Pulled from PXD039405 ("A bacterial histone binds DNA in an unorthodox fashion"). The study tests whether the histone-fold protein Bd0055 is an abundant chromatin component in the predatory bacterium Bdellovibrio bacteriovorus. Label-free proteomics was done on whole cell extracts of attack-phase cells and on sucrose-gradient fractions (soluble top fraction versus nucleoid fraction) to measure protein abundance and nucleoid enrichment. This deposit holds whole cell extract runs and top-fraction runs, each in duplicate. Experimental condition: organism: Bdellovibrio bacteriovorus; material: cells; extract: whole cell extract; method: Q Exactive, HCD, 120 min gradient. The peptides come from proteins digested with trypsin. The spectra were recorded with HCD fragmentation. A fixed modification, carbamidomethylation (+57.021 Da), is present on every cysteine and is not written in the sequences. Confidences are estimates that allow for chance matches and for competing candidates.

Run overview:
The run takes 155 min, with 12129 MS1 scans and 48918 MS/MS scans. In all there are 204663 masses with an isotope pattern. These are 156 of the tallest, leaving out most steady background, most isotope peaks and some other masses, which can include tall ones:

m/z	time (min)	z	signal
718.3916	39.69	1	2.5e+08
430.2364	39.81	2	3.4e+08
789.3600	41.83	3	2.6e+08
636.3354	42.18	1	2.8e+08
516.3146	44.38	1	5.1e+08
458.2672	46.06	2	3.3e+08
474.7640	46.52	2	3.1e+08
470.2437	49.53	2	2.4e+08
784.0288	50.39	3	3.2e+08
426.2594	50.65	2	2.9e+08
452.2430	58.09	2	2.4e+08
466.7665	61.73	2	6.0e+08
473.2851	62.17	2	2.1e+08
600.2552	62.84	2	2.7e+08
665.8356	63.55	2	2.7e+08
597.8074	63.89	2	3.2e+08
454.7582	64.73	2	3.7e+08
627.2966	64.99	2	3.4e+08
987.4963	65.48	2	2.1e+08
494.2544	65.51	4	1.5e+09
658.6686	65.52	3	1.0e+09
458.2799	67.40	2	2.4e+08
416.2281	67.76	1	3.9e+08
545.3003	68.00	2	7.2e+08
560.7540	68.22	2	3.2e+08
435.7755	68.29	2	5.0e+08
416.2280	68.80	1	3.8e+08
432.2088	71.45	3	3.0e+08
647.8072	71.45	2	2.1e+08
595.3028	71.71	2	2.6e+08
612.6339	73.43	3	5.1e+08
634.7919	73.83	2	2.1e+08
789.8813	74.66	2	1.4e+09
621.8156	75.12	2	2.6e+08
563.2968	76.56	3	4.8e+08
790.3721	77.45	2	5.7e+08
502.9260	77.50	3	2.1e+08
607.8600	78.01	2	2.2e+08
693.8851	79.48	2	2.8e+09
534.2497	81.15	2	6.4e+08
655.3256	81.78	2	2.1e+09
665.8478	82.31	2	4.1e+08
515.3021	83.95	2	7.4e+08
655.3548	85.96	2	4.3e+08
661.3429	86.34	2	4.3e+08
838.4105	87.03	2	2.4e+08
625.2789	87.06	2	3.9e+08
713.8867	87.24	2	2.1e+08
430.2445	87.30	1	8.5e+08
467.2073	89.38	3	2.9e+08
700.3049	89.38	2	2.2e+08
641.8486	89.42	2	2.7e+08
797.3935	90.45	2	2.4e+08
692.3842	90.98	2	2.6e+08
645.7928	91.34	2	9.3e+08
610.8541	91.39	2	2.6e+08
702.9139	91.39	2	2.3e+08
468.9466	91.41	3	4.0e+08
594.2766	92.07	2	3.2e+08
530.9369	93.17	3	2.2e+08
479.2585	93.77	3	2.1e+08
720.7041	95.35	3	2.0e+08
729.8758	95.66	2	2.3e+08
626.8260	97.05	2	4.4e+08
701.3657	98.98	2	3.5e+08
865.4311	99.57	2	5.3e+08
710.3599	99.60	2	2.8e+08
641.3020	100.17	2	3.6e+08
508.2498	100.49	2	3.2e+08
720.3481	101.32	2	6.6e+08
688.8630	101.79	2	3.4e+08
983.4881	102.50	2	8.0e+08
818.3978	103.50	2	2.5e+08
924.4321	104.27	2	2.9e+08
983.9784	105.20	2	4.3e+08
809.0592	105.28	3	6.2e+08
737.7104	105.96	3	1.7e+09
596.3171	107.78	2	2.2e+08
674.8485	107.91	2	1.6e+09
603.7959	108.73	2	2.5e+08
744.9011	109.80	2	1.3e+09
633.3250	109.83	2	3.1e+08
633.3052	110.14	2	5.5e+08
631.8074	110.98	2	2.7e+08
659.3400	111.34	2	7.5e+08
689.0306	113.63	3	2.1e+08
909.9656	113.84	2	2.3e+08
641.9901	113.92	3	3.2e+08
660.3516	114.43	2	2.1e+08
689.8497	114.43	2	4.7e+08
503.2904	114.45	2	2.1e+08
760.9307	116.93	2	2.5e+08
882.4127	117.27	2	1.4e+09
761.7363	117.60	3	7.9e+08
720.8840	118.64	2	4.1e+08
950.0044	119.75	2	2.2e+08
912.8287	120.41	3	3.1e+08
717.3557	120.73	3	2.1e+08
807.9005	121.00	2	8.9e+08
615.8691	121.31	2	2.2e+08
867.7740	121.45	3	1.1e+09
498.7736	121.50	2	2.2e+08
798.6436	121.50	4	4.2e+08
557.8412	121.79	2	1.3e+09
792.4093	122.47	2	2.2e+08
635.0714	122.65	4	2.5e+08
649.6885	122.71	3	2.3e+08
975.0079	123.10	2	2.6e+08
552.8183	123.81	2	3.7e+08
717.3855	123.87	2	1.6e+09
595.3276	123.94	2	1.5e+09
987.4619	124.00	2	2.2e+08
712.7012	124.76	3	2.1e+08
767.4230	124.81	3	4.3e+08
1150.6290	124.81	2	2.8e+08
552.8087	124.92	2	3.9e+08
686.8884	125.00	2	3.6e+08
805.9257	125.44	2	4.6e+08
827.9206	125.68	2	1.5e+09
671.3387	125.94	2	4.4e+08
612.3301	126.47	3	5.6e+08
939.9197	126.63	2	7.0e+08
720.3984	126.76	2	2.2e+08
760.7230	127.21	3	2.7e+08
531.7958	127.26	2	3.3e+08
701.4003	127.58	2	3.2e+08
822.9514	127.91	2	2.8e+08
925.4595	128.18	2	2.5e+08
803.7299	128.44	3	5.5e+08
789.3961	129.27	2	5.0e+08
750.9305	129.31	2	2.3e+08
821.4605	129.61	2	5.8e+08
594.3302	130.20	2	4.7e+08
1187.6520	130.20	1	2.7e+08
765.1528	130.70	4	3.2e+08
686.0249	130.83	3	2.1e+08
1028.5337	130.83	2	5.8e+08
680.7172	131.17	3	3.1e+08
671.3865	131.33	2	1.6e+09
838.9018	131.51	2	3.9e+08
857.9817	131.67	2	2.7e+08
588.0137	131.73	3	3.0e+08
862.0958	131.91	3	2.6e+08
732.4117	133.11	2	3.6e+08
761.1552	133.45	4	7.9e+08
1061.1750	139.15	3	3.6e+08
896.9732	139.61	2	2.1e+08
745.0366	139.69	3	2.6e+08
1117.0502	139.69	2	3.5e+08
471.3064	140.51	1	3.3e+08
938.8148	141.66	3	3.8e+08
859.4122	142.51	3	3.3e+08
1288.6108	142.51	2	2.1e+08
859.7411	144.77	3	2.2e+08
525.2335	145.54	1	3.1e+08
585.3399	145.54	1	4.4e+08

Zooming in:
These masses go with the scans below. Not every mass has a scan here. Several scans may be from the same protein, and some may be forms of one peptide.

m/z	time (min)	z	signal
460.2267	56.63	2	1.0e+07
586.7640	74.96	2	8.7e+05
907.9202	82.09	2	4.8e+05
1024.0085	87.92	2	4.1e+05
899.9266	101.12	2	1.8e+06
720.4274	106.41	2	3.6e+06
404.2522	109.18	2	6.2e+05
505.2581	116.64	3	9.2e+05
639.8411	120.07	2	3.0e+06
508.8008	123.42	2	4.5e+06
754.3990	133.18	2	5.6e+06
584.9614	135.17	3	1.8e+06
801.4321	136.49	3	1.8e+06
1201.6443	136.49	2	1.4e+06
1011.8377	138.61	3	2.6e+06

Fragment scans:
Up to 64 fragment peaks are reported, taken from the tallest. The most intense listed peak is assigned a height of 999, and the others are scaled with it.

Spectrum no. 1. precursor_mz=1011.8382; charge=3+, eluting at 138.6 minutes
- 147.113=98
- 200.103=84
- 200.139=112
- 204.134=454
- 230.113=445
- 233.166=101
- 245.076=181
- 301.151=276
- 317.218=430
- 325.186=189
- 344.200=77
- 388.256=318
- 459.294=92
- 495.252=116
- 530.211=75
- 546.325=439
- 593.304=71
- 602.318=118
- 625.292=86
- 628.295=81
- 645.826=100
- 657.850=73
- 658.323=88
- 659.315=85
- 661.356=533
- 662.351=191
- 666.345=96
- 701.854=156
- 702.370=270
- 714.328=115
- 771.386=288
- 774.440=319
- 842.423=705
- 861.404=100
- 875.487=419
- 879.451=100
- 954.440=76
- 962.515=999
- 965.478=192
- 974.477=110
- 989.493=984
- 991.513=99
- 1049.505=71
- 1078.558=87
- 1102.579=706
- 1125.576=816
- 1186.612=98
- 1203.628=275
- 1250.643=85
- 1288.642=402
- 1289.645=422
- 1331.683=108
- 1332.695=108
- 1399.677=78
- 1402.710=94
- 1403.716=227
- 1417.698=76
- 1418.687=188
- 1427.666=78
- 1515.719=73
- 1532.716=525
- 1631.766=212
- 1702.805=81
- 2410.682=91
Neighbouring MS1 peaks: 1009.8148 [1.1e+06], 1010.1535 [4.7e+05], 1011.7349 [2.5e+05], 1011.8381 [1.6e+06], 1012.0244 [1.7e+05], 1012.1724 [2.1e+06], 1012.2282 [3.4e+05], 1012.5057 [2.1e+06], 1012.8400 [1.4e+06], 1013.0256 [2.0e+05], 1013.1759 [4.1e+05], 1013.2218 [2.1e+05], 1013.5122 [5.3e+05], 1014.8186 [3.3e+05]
Top candidate: KPSSEELAFITQAVDEYYSTLDSAALGK
How sure: 0.99
Fragment ions:
147.11 → y1
200.10 → internal QA
204.13 → y2
230.11 → internal TQ
245.08 → internal DE
301.15 → internal TQA
317.22 → y3
388.26 → y4
459.29 → y5
495.25 → b9²⁺
530.21 → internal PSSEE
546.33 → y6
593.30 → b11-H2O²⁺
602.32 → b11²⁺
661.36 → y7
666.35 → b12²⁺
701.85 → b13²⁺
771.39 → b7
774.44 → y8
842.42 → b8
875.49 → y9
962.52 → y10
989.49 → b9
1102.58 → b10
1125.58 → y11
1186.61 → b11-NH3
1203.63 → b11
1288.64 → y12
1289.65 → y12 M+1
1331.68 → b12
1332.70 → b12 M+1
1399.68 → y13-H2O
1402.71 → b13
1417.70 → y13
1532.72 → y14
1631.77 → y15
1702.81 → y16

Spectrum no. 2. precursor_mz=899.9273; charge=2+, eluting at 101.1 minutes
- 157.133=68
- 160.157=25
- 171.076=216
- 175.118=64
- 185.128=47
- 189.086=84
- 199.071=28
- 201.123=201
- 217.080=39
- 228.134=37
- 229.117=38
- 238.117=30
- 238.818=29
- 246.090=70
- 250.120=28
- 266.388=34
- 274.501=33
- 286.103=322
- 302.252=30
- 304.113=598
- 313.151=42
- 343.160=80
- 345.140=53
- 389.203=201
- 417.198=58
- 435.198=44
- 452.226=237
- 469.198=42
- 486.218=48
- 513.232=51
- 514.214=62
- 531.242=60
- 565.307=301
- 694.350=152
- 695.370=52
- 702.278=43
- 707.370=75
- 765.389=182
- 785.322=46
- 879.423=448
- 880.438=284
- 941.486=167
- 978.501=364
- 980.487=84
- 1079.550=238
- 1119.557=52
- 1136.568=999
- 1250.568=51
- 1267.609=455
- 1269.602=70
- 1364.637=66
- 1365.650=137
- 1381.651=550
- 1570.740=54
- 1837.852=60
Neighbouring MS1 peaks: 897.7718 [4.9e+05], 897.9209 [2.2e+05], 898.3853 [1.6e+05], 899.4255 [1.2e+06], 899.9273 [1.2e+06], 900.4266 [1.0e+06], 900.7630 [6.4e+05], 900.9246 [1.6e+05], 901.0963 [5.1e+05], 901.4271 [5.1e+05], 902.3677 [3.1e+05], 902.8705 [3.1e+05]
Top candidate: STDINMGTVNAEINYR isolated at M+1
How sure: 0.99
Fragment ions:
171.08 → b2-H2O
175.12 → y1
189.09 → b2
199.07 → internal TD-H2O
201.12 → internal TV
217.08 → internal TD
228.13 → internal IN
229.12 → internal DI
246.09 → internal NM
286.10 → b3-H2O
304.11 → b3
343.16 → internal DIN
389.20 → a4
417.20 → b4
435.20 → y3-NH3
452.23 → y3
513.23 → b5-H2O
514.21 → b5-NH3
531.24 → b5
565.31 → y4
694.35 → y5
702.28 → b7-NH3
765.39 → y6
879.42 → y7
978.50 → y8
1079.55 → y9
1136.57 → y10
1250.57 → y11-NH3
1267.61 → y11
1364.64 → y12-NH3
1365.65 → y12-NH3 M+1
1381.65 → y12

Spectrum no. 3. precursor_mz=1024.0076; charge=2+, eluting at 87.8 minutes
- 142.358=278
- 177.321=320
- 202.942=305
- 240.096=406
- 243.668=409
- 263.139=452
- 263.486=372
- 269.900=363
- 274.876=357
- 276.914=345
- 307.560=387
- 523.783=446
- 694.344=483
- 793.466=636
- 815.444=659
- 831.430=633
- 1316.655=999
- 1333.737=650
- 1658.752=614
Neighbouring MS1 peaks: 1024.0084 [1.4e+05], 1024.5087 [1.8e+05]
Top candidate: no confident match

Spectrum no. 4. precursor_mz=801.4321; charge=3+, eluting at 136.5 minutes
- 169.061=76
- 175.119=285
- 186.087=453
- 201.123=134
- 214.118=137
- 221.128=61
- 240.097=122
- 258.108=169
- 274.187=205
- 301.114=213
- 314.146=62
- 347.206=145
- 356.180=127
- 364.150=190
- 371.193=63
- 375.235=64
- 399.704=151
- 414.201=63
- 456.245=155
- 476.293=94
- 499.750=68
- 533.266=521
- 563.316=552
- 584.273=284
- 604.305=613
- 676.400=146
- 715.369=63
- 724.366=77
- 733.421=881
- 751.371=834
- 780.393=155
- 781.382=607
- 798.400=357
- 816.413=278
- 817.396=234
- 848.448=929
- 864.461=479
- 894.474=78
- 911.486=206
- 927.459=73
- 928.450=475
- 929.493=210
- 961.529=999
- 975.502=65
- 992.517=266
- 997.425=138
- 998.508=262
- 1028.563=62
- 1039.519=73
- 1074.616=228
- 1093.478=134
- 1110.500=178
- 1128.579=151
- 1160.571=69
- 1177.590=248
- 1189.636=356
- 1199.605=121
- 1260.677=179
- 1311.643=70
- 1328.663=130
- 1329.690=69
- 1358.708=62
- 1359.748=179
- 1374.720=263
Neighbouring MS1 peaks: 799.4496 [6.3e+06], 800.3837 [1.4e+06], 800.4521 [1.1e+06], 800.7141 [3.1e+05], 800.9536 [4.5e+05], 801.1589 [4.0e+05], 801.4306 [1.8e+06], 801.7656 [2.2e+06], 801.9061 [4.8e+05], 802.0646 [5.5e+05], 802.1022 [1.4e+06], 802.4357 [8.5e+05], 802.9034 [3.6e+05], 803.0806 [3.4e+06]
Top candidate: QEISGSLTLVNADIIDGISTSLR
How sure: 0.99
Fragment ions:
175.12 → y1
186.09 → internal NA
201.12 → internal IS
214.12 → internal VN
240.10 → b2-H2O
258.11 → b2
301.11 → internal NAD
371.19 → b3
375.24 → y3
414.20 → internal NADI
563.32 → y5
584.27 → b6-H2O
676.40 → y6
715.37 → b7
733.42 → y7
798.40 → b8-H2O
816.41 → b8
848.45 → y8
911.49 → b9-H2O
929.49 → b9
961.53 → y9
1028.56 → b10
1074.62 → y10
1189.64 → y11
1260.68 → y12
1311.64 → b13-NH3
1328.66 → b13
1374.72 → y13

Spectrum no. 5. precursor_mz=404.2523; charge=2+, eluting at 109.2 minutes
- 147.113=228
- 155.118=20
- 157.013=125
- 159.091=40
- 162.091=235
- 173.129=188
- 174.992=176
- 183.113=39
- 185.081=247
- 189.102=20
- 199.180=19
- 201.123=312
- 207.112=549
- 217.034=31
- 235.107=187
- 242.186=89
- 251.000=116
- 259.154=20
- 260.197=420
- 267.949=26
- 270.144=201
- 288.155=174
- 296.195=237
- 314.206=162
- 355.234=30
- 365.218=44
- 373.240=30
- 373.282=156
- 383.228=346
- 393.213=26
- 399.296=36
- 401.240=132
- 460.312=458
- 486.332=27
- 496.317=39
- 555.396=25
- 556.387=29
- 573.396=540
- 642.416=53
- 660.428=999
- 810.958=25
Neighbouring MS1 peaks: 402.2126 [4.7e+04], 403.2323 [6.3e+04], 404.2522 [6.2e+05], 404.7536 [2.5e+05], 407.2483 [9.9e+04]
Top candidate: FSLSLLK
How sure: 0.99
Fragment ions:
147.11 → y1
173.13 → internal SL-CO
183.11 → internal SL-H2O
201.12 → internal SL
207.11 → a2
235.11 → b2
242.19 → y2-H2O
260.20 → y2
270.14 → internal SLS-H2O
288.16 → internal SLS
296.20 → internal LSL-H2O
314.21 → internal LSL
373.28 → y3
401.24 → internal SLSL
460.31 → y4
573.40 → y5
642.42 → y6-H2O
660.43 → y6

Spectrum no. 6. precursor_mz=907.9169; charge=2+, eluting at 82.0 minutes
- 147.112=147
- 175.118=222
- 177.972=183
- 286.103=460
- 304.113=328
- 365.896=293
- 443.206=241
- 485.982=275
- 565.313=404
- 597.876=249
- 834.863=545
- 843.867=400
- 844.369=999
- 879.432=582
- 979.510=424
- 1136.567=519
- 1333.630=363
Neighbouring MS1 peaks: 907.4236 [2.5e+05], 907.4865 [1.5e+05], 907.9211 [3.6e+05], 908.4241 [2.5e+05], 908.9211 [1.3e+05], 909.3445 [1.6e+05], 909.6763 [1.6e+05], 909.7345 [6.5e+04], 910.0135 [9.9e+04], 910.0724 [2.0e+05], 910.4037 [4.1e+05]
Top candidate: STDIN[Deamidated]M[Oxidation]GTVNAEINYR
How sure: 0.80
Fragment ions:
175.12 → y1
286.10 → b3-H2O
304.11 → b3
565.31 → y4
879.43 → y7
1136.57 → y10

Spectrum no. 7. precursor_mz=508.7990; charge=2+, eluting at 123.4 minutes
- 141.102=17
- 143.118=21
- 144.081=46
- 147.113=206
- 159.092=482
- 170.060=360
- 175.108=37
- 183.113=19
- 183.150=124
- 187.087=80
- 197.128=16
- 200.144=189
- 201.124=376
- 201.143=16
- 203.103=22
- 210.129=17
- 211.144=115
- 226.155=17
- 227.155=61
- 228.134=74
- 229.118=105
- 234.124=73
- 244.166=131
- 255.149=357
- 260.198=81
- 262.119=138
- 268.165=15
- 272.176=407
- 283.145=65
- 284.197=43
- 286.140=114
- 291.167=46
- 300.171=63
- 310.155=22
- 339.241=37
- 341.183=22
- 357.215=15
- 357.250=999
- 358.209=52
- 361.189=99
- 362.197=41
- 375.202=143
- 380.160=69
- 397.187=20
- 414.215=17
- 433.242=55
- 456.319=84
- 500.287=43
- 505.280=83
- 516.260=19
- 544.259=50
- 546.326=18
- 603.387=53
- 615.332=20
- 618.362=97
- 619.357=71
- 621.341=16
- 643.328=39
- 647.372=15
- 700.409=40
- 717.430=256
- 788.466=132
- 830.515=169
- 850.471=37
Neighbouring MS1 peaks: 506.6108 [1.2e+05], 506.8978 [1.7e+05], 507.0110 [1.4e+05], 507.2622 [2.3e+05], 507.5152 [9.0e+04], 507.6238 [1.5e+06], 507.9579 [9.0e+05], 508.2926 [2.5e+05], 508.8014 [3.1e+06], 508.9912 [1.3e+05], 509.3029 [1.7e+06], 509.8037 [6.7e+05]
Top candidate: WLNFVPLK
How sure: 0.99
Fragment ions:
147.11 → y1
159.09 → Imm-W
183.15 → internal PL-CO
197.13 → internal VP
211.14 → internal PL
228.13 → internal LN
234.12 → internal NF-CO
260.20 → y2
262.12 → internal NF
272.18 → a2
300.17 → b2
339.24 → y3-H2O
357.25 → y3
361.19 → internal NFV
375.20 → internal LNF
397.19 → b3-NH3
414.22 → b3
456.32 → y4
500.29 → prec-NH3²⁺
544.26 → b4-NH3
603.39 → y5
643.33 → b5-NH3
700.41 → y6-NH3
717.43 → y6
830.52 → y7
Likely also present: TTLTAAITTTLAASGK (3+), giving b2 203.10, y3 291.17, y5 433.24, y6 546.33, y7 647.37

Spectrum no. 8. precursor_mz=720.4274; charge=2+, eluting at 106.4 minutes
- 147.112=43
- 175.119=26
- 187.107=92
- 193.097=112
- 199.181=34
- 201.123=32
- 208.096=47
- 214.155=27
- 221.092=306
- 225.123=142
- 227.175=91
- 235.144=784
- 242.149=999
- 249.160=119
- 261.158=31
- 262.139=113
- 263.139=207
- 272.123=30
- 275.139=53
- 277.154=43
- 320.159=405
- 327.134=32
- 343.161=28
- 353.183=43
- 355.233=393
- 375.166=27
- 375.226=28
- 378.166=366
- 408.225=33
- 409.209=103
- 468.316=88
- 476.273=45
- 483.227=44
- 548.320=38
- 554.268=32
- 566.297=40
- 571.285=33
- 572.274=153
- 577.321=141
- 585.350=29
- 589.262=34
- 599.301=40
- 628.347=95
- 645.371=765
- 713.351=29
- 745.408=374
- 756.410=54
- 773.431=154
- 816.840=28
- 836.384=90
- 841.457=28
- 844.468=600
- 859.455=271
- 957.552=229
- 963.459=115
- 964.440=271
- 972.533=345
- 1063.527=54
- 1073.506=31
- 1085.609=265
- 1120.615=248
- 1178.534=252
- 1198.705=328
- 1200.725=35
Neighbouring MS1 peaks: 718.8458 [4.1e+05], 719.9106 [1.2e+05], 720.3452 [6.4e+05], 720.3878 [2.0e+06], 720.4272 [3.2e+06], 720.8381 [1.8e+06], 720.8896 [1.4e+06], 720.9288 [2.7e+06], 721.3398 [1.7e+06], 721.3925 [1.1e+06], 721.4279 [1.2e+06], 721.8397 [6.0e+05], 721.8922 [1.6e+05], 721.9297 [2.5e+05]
Top candidate: LQIIINPATTVEK
How sure: 0.99
Fragment ions:
147.11 → y1
214.16 → a2
225.12 → b2-NH3
242.15 → b2
355.23 → b3
375.23 → y3
468.32 → b4
476.27 → y4
577.32 → y5
599.30 → internal PATTVE
745.41 → y7
841.46 → y8-H2O
859.46 → y8
972.53 → y9
1085.61 → y10
1198.71 → y11
Likely also present: GYVYIAQPPLYR (2+), giving y1 175.12, b2 221.09, b3 320.16, b4 483.23, y4 548.32, y5 645.37, y6 773.43, y7 844.47, y8 957.55, y9 1120.62

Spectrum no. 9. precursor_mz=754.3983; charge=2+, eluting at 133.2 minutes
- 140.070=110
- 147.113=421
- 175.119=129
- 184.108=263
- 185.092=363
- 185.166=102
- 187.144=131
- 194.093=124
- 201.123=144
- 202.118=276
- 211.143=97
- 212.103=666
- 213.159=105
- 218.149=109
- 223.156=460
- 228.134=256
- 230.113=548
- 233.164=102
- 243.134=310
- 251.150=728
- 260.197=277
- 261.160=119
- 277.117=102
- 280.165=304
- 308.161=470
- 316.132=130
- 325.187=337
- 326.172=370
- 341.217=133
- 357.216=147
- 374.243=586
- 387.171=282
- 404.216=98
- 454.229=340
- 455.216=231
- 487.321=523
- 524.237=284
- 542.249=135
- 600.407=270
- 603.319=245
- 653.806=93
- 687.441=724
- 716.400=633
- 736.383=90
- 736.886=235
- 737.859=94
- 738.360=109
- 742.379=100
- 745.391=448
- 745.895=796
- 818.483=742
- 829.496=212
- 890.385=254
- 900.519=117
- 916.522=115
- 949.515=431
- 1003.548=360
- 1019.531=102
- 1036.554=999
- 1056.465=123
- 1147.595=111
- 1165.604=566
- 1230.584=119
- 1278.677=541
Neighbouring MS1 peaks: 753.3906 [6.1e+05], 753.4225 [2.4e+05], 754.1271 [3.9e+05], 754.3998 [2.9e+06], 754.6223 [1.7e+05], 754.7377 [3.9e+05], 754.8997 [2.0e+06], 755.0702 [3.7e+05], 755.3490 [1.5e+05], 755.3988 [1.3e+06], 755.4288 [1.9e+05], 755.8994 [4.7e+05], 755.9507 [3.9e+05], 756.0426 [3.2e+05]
Top candidate: QTLESMMSLLNLK
How sure: 0.99
Fragment ions:
147.11 → y1
201.12 → internal SL
202.12 → a2
212.10 → b2-H2O
228.13 → internal LN
230.11 → b2
243.13 → internal LE
260.20 → y2
325.19 → b3-H2O
326.17 → b3-NH3
341.22 → internal LLN
357.22 → y3-NH3
374.24 → y3
454.23 → b4-H2O
455.22 → b4-NH3
487.32 → y4
542.25 → b5-NH3
600.41 → y5
687.44 → y6
745.39 → prec-H2O²⁺
745.90 → prec-H2O²⁺ M+1
818.48 → y7
890.39 → b8-H2O
949.52 → y8
1019.53 → y9-NH3
1036.55 → y9
1147.60 → y10-H2O
1165.60 → y10
1230.58 → b11-H2O
1278.68 → y11

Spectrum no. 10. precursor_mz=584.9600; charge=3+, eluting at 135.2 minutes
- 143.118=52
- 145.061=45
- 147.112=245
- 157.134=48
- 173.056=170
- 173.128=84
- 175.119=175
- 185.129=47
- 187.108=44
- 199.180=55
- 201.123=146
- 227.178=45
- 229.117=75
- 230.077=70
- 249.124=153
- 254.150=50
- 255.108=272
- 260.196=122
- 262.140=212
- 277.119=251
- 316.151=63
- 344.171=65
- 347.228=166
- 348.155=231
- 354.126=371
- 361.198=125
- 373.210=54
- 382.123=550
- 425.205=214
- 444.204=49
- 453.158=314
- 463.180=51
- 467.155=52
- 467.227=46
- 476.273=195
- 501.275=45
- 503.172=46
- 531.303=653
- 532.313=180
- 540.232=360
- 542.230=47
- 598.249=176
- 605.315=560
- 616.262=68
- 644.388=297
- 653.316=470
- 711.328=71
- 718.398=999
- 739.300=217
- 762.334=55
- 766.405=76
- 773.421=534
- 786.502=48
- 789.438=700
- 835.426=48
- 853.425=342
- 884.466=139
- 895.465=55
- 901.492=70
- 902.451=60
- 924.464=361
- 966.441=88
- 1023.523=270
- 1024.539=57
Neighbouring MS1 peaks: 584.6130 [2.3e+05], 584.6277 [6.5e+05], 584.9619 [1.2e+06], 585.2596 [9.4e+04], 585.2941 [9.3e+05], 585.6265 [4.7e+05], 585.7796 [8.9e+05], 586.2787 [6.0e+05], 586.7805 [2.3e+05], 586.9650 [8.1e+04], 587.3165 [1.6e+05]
Top candidate: FEAFEDLQEIGIWR
How sure: 0.99
Fragment ions:
175.12 → y1
249.12 → a2
277.12 → b2
344.17 → y2-NH3
348.16 → b3
361.20 → y2
463.18 → internal AFED
531.30 → y4
644.39 → y5
739.30 → b6
773.42 → y6
884.47 → y7-NH3
901.49 → y7

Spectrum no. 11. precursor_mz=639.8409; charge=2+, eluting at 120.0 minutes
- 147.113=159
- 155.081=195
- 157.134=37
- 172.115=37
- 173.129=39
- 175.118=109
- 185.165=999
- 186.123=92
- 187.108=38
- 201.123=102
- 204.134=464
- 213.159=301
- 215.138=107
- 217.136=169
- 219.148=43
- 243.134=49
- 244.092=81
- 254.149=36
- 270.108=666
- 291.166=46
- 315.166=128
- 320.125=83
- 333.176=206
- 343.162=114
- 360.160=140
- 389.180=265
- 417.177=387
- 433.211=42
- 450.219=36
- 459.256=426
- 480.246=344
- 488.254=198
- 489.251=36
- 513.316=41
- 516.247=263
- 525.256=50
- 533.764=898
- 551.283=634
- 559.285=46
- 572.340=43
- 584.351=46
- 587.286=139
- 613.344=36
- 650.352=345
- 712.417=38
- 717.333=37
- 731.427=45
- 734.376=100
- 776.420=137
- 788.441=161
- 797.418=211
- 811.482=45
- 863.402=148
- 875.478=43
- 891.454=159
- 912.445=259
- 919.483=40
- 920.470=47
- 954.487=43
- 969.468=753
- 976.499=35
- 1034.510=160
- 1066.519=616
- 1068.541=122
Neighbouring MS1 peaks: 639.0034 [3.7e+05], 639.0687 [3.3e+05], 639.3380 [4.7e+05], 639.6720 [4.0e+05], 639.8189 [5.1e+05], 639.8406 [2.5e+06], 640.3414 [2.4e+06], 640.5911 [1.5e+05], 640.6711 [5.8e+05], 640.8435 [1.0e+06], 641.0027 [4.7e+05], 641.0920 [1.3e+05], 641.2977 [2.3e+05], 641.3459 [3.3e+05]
Top candidate: LVPGDFVAFEGK
How sure: 0.99
Fragment ions:
147.11 → y1
155.08 → internal PG
185.17 → a2
186.12 → y2-H2O
187.11 → y2-NH3
204.13 → y2
213.16 → b2
254.15 → internal VPG
270.11 → internal PGD
315.17 → y3-H2O
320.13 → internal GDF
333.18 → y3
417.18 → internal PGDF
433.21 → internal DFVA
480.25 → y4
516.25 → internal PGDFV
533.76 → y10²⁺
551.28 → y5
587.29 → internal PGDFVA
650.35 → y6
797.42 → y7
912.45 → y8
969.47 → y9
1066.52 → y10

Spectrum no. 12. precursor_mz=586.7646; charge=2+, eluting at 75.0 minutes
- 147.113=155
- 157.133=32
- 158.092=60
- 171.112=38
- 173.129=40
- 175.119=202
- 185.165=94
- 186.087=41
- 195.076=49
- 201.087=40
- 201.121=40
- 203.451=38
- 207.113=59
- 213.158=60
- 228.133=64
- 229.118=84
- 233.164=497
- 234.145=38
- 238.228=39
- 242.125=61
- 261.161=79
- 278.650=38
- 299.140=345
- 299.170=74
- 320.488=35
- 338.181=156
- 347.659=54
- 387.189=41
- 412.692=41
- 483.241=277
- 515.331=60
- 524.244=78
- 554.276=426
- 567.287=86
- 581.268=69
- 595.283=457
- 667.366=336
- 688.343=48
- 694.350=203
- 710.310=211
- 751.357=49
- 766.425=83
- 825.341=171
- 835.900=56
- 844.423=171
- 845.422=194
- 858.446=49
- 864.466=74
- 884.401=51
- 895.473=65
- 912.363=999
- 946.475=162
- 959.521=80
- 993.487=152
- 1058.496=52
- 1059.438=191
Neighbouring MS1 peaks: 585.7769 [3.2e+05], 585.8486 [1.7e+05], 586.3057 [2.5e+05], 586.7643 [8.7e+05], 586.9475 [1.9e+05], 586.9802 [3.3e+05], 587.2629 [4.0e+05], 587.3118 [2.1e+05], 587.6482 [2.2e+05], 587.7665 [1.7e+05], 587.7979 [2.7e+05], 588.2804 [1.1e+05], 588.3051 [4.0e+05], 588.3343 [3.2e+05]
Top candidate: LFSDDAGEYR
How sure: 0.99
Fragment ions:
158.09 → y1-NH3
175.12 → y1
233.16 → a2
261.16 → b2
338.18 → y2
524.24 → y4
595.28 → y5
710.31 → y6
825.34 → y7
912.36 → y8
1059.44 → y9
Likely also present: ASHEGVLVAEVIAGHNR (3+), giving y4 483.24, y5 554.28, b6 581.27, y6 667.37, b7 694.35, y8 895.47

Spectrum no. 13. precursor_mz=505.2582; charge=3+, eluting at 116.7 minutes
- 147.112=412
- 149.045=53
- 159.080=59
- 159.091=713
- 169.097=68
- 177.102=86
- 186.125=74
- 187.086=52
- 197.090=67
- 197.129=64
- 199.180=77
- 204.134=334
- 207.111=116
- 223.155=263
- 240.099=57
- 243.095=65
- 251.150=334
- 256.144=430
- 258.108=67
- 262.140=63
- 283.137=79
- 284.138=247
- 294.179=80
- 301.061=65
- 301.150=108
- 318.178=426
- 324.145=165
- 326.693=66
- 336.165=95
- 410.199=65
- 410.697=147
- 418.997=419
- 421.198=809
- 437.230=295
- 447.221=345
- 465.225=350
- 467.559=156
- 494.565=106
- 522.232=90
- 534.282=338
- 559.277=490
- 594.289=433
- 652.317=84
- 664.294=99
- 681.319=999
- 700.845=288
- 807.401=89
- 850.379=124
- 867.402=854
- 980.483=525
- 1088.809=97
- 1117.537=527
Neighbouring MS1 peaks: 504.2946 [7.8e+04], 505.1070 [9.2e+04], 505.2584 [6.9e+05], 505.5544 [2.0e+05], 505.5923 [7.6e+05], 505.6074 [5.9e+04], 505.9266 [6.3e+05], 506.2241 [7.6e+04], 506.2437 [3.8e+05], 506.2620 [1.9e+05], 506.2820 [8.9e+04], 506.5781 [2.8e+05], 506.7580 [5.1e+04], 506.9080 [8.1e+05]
Top candidate: IPWHLWSFENGK
How sure: 0.99
Fragment ions:
147.11 → y1
159.09 → Imm-W
186.13 → y2-H2O
204.13 → y2
223.16 → internal HL-CO
251.15 → internal HL
256.14 → internal PW-CO
284.14 → internal PW
301.15 → y3-NH3
318.18 → y3
324.15 → internal WH
421.20 → internal PWH
437.23 → internal WHL
447.22 → y4
534.28 → b4
559.28 → y9²⁺
594.29 → y5
652.32 → y10²⁺
664.29 → y6-NH3
681.32 → y6
700.85 → y11²⁺
850.38 → y7-NH3
867.40 → y7
980.48 → y8
1117.54 → y9

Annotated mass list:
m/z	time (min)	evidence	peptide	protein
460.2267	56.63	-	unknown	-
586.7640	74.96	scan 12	LFSDDAGEYR	Uncharacterized protein (Q6MI24)
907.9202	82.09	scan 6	STDIN[Deamidated]M[Oxidation]GTVNAEINYR (uncertain)	Lipoprotein (Q6MK79), if the peptide is right
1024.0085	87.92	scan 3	unknown	-
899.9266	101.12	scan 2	STDINMGTVNAEINYR isolated at M+1	Lipoprotein (Q6MK79)
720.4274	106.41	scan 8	LQIIINPATTVEK	Uncharacterized protein (Q6MI24)
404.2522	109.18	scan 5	FSLSLLK	Uncharacterized protein (Q6MI24)
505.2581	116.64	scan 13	IPWHLWSFENGK	Uncharacterized protein (Q6MI24)
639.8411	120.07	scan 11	LVPGDFVAFEGK	Uncharacterized protein (Q6MI24)
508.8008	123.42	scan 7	WLNFVPLK	Uncharacterized protein (Q6MI24)
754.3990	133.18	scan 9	QTLESMMSLLNLK	Lipoprotein (Q6MK79)
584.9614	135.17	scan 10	FEAFEDLQEIGIWR	Uncharacterized protein (Q6MI24)
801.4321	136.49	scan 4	QEISGSLTLVNADIIDGISTSLR	Uncharacterized protein (Q6MI24)
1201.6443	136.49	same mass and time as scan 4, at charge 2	QEISGSLTLVNADIIDGISTSLR	Uncharacterized protein (Q6MI24)
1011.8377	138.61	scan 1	KPSSEELAFITQAVDEYYSTLDSAALGK	Lipoprotein (Q6MK79)

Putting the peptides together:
- Scans 1, 2 and 9: 3 peptides of Lipoprotein (Bd2531, Q6MK79). These scans cover residues 70-98 and 174-201 of its 225 residues. Scan 6 may belong here too.
- Scans 4, 5, 7, 8, 10, 11, 12 and 13: 8 peptides of Uncharacterized protein (Bd3355, Q6MI24). These scans cover residues 47-69, 152-163, 243-250, 350-356, 459-470, 546-558, 560-573 and 639-648 of its 657 residues.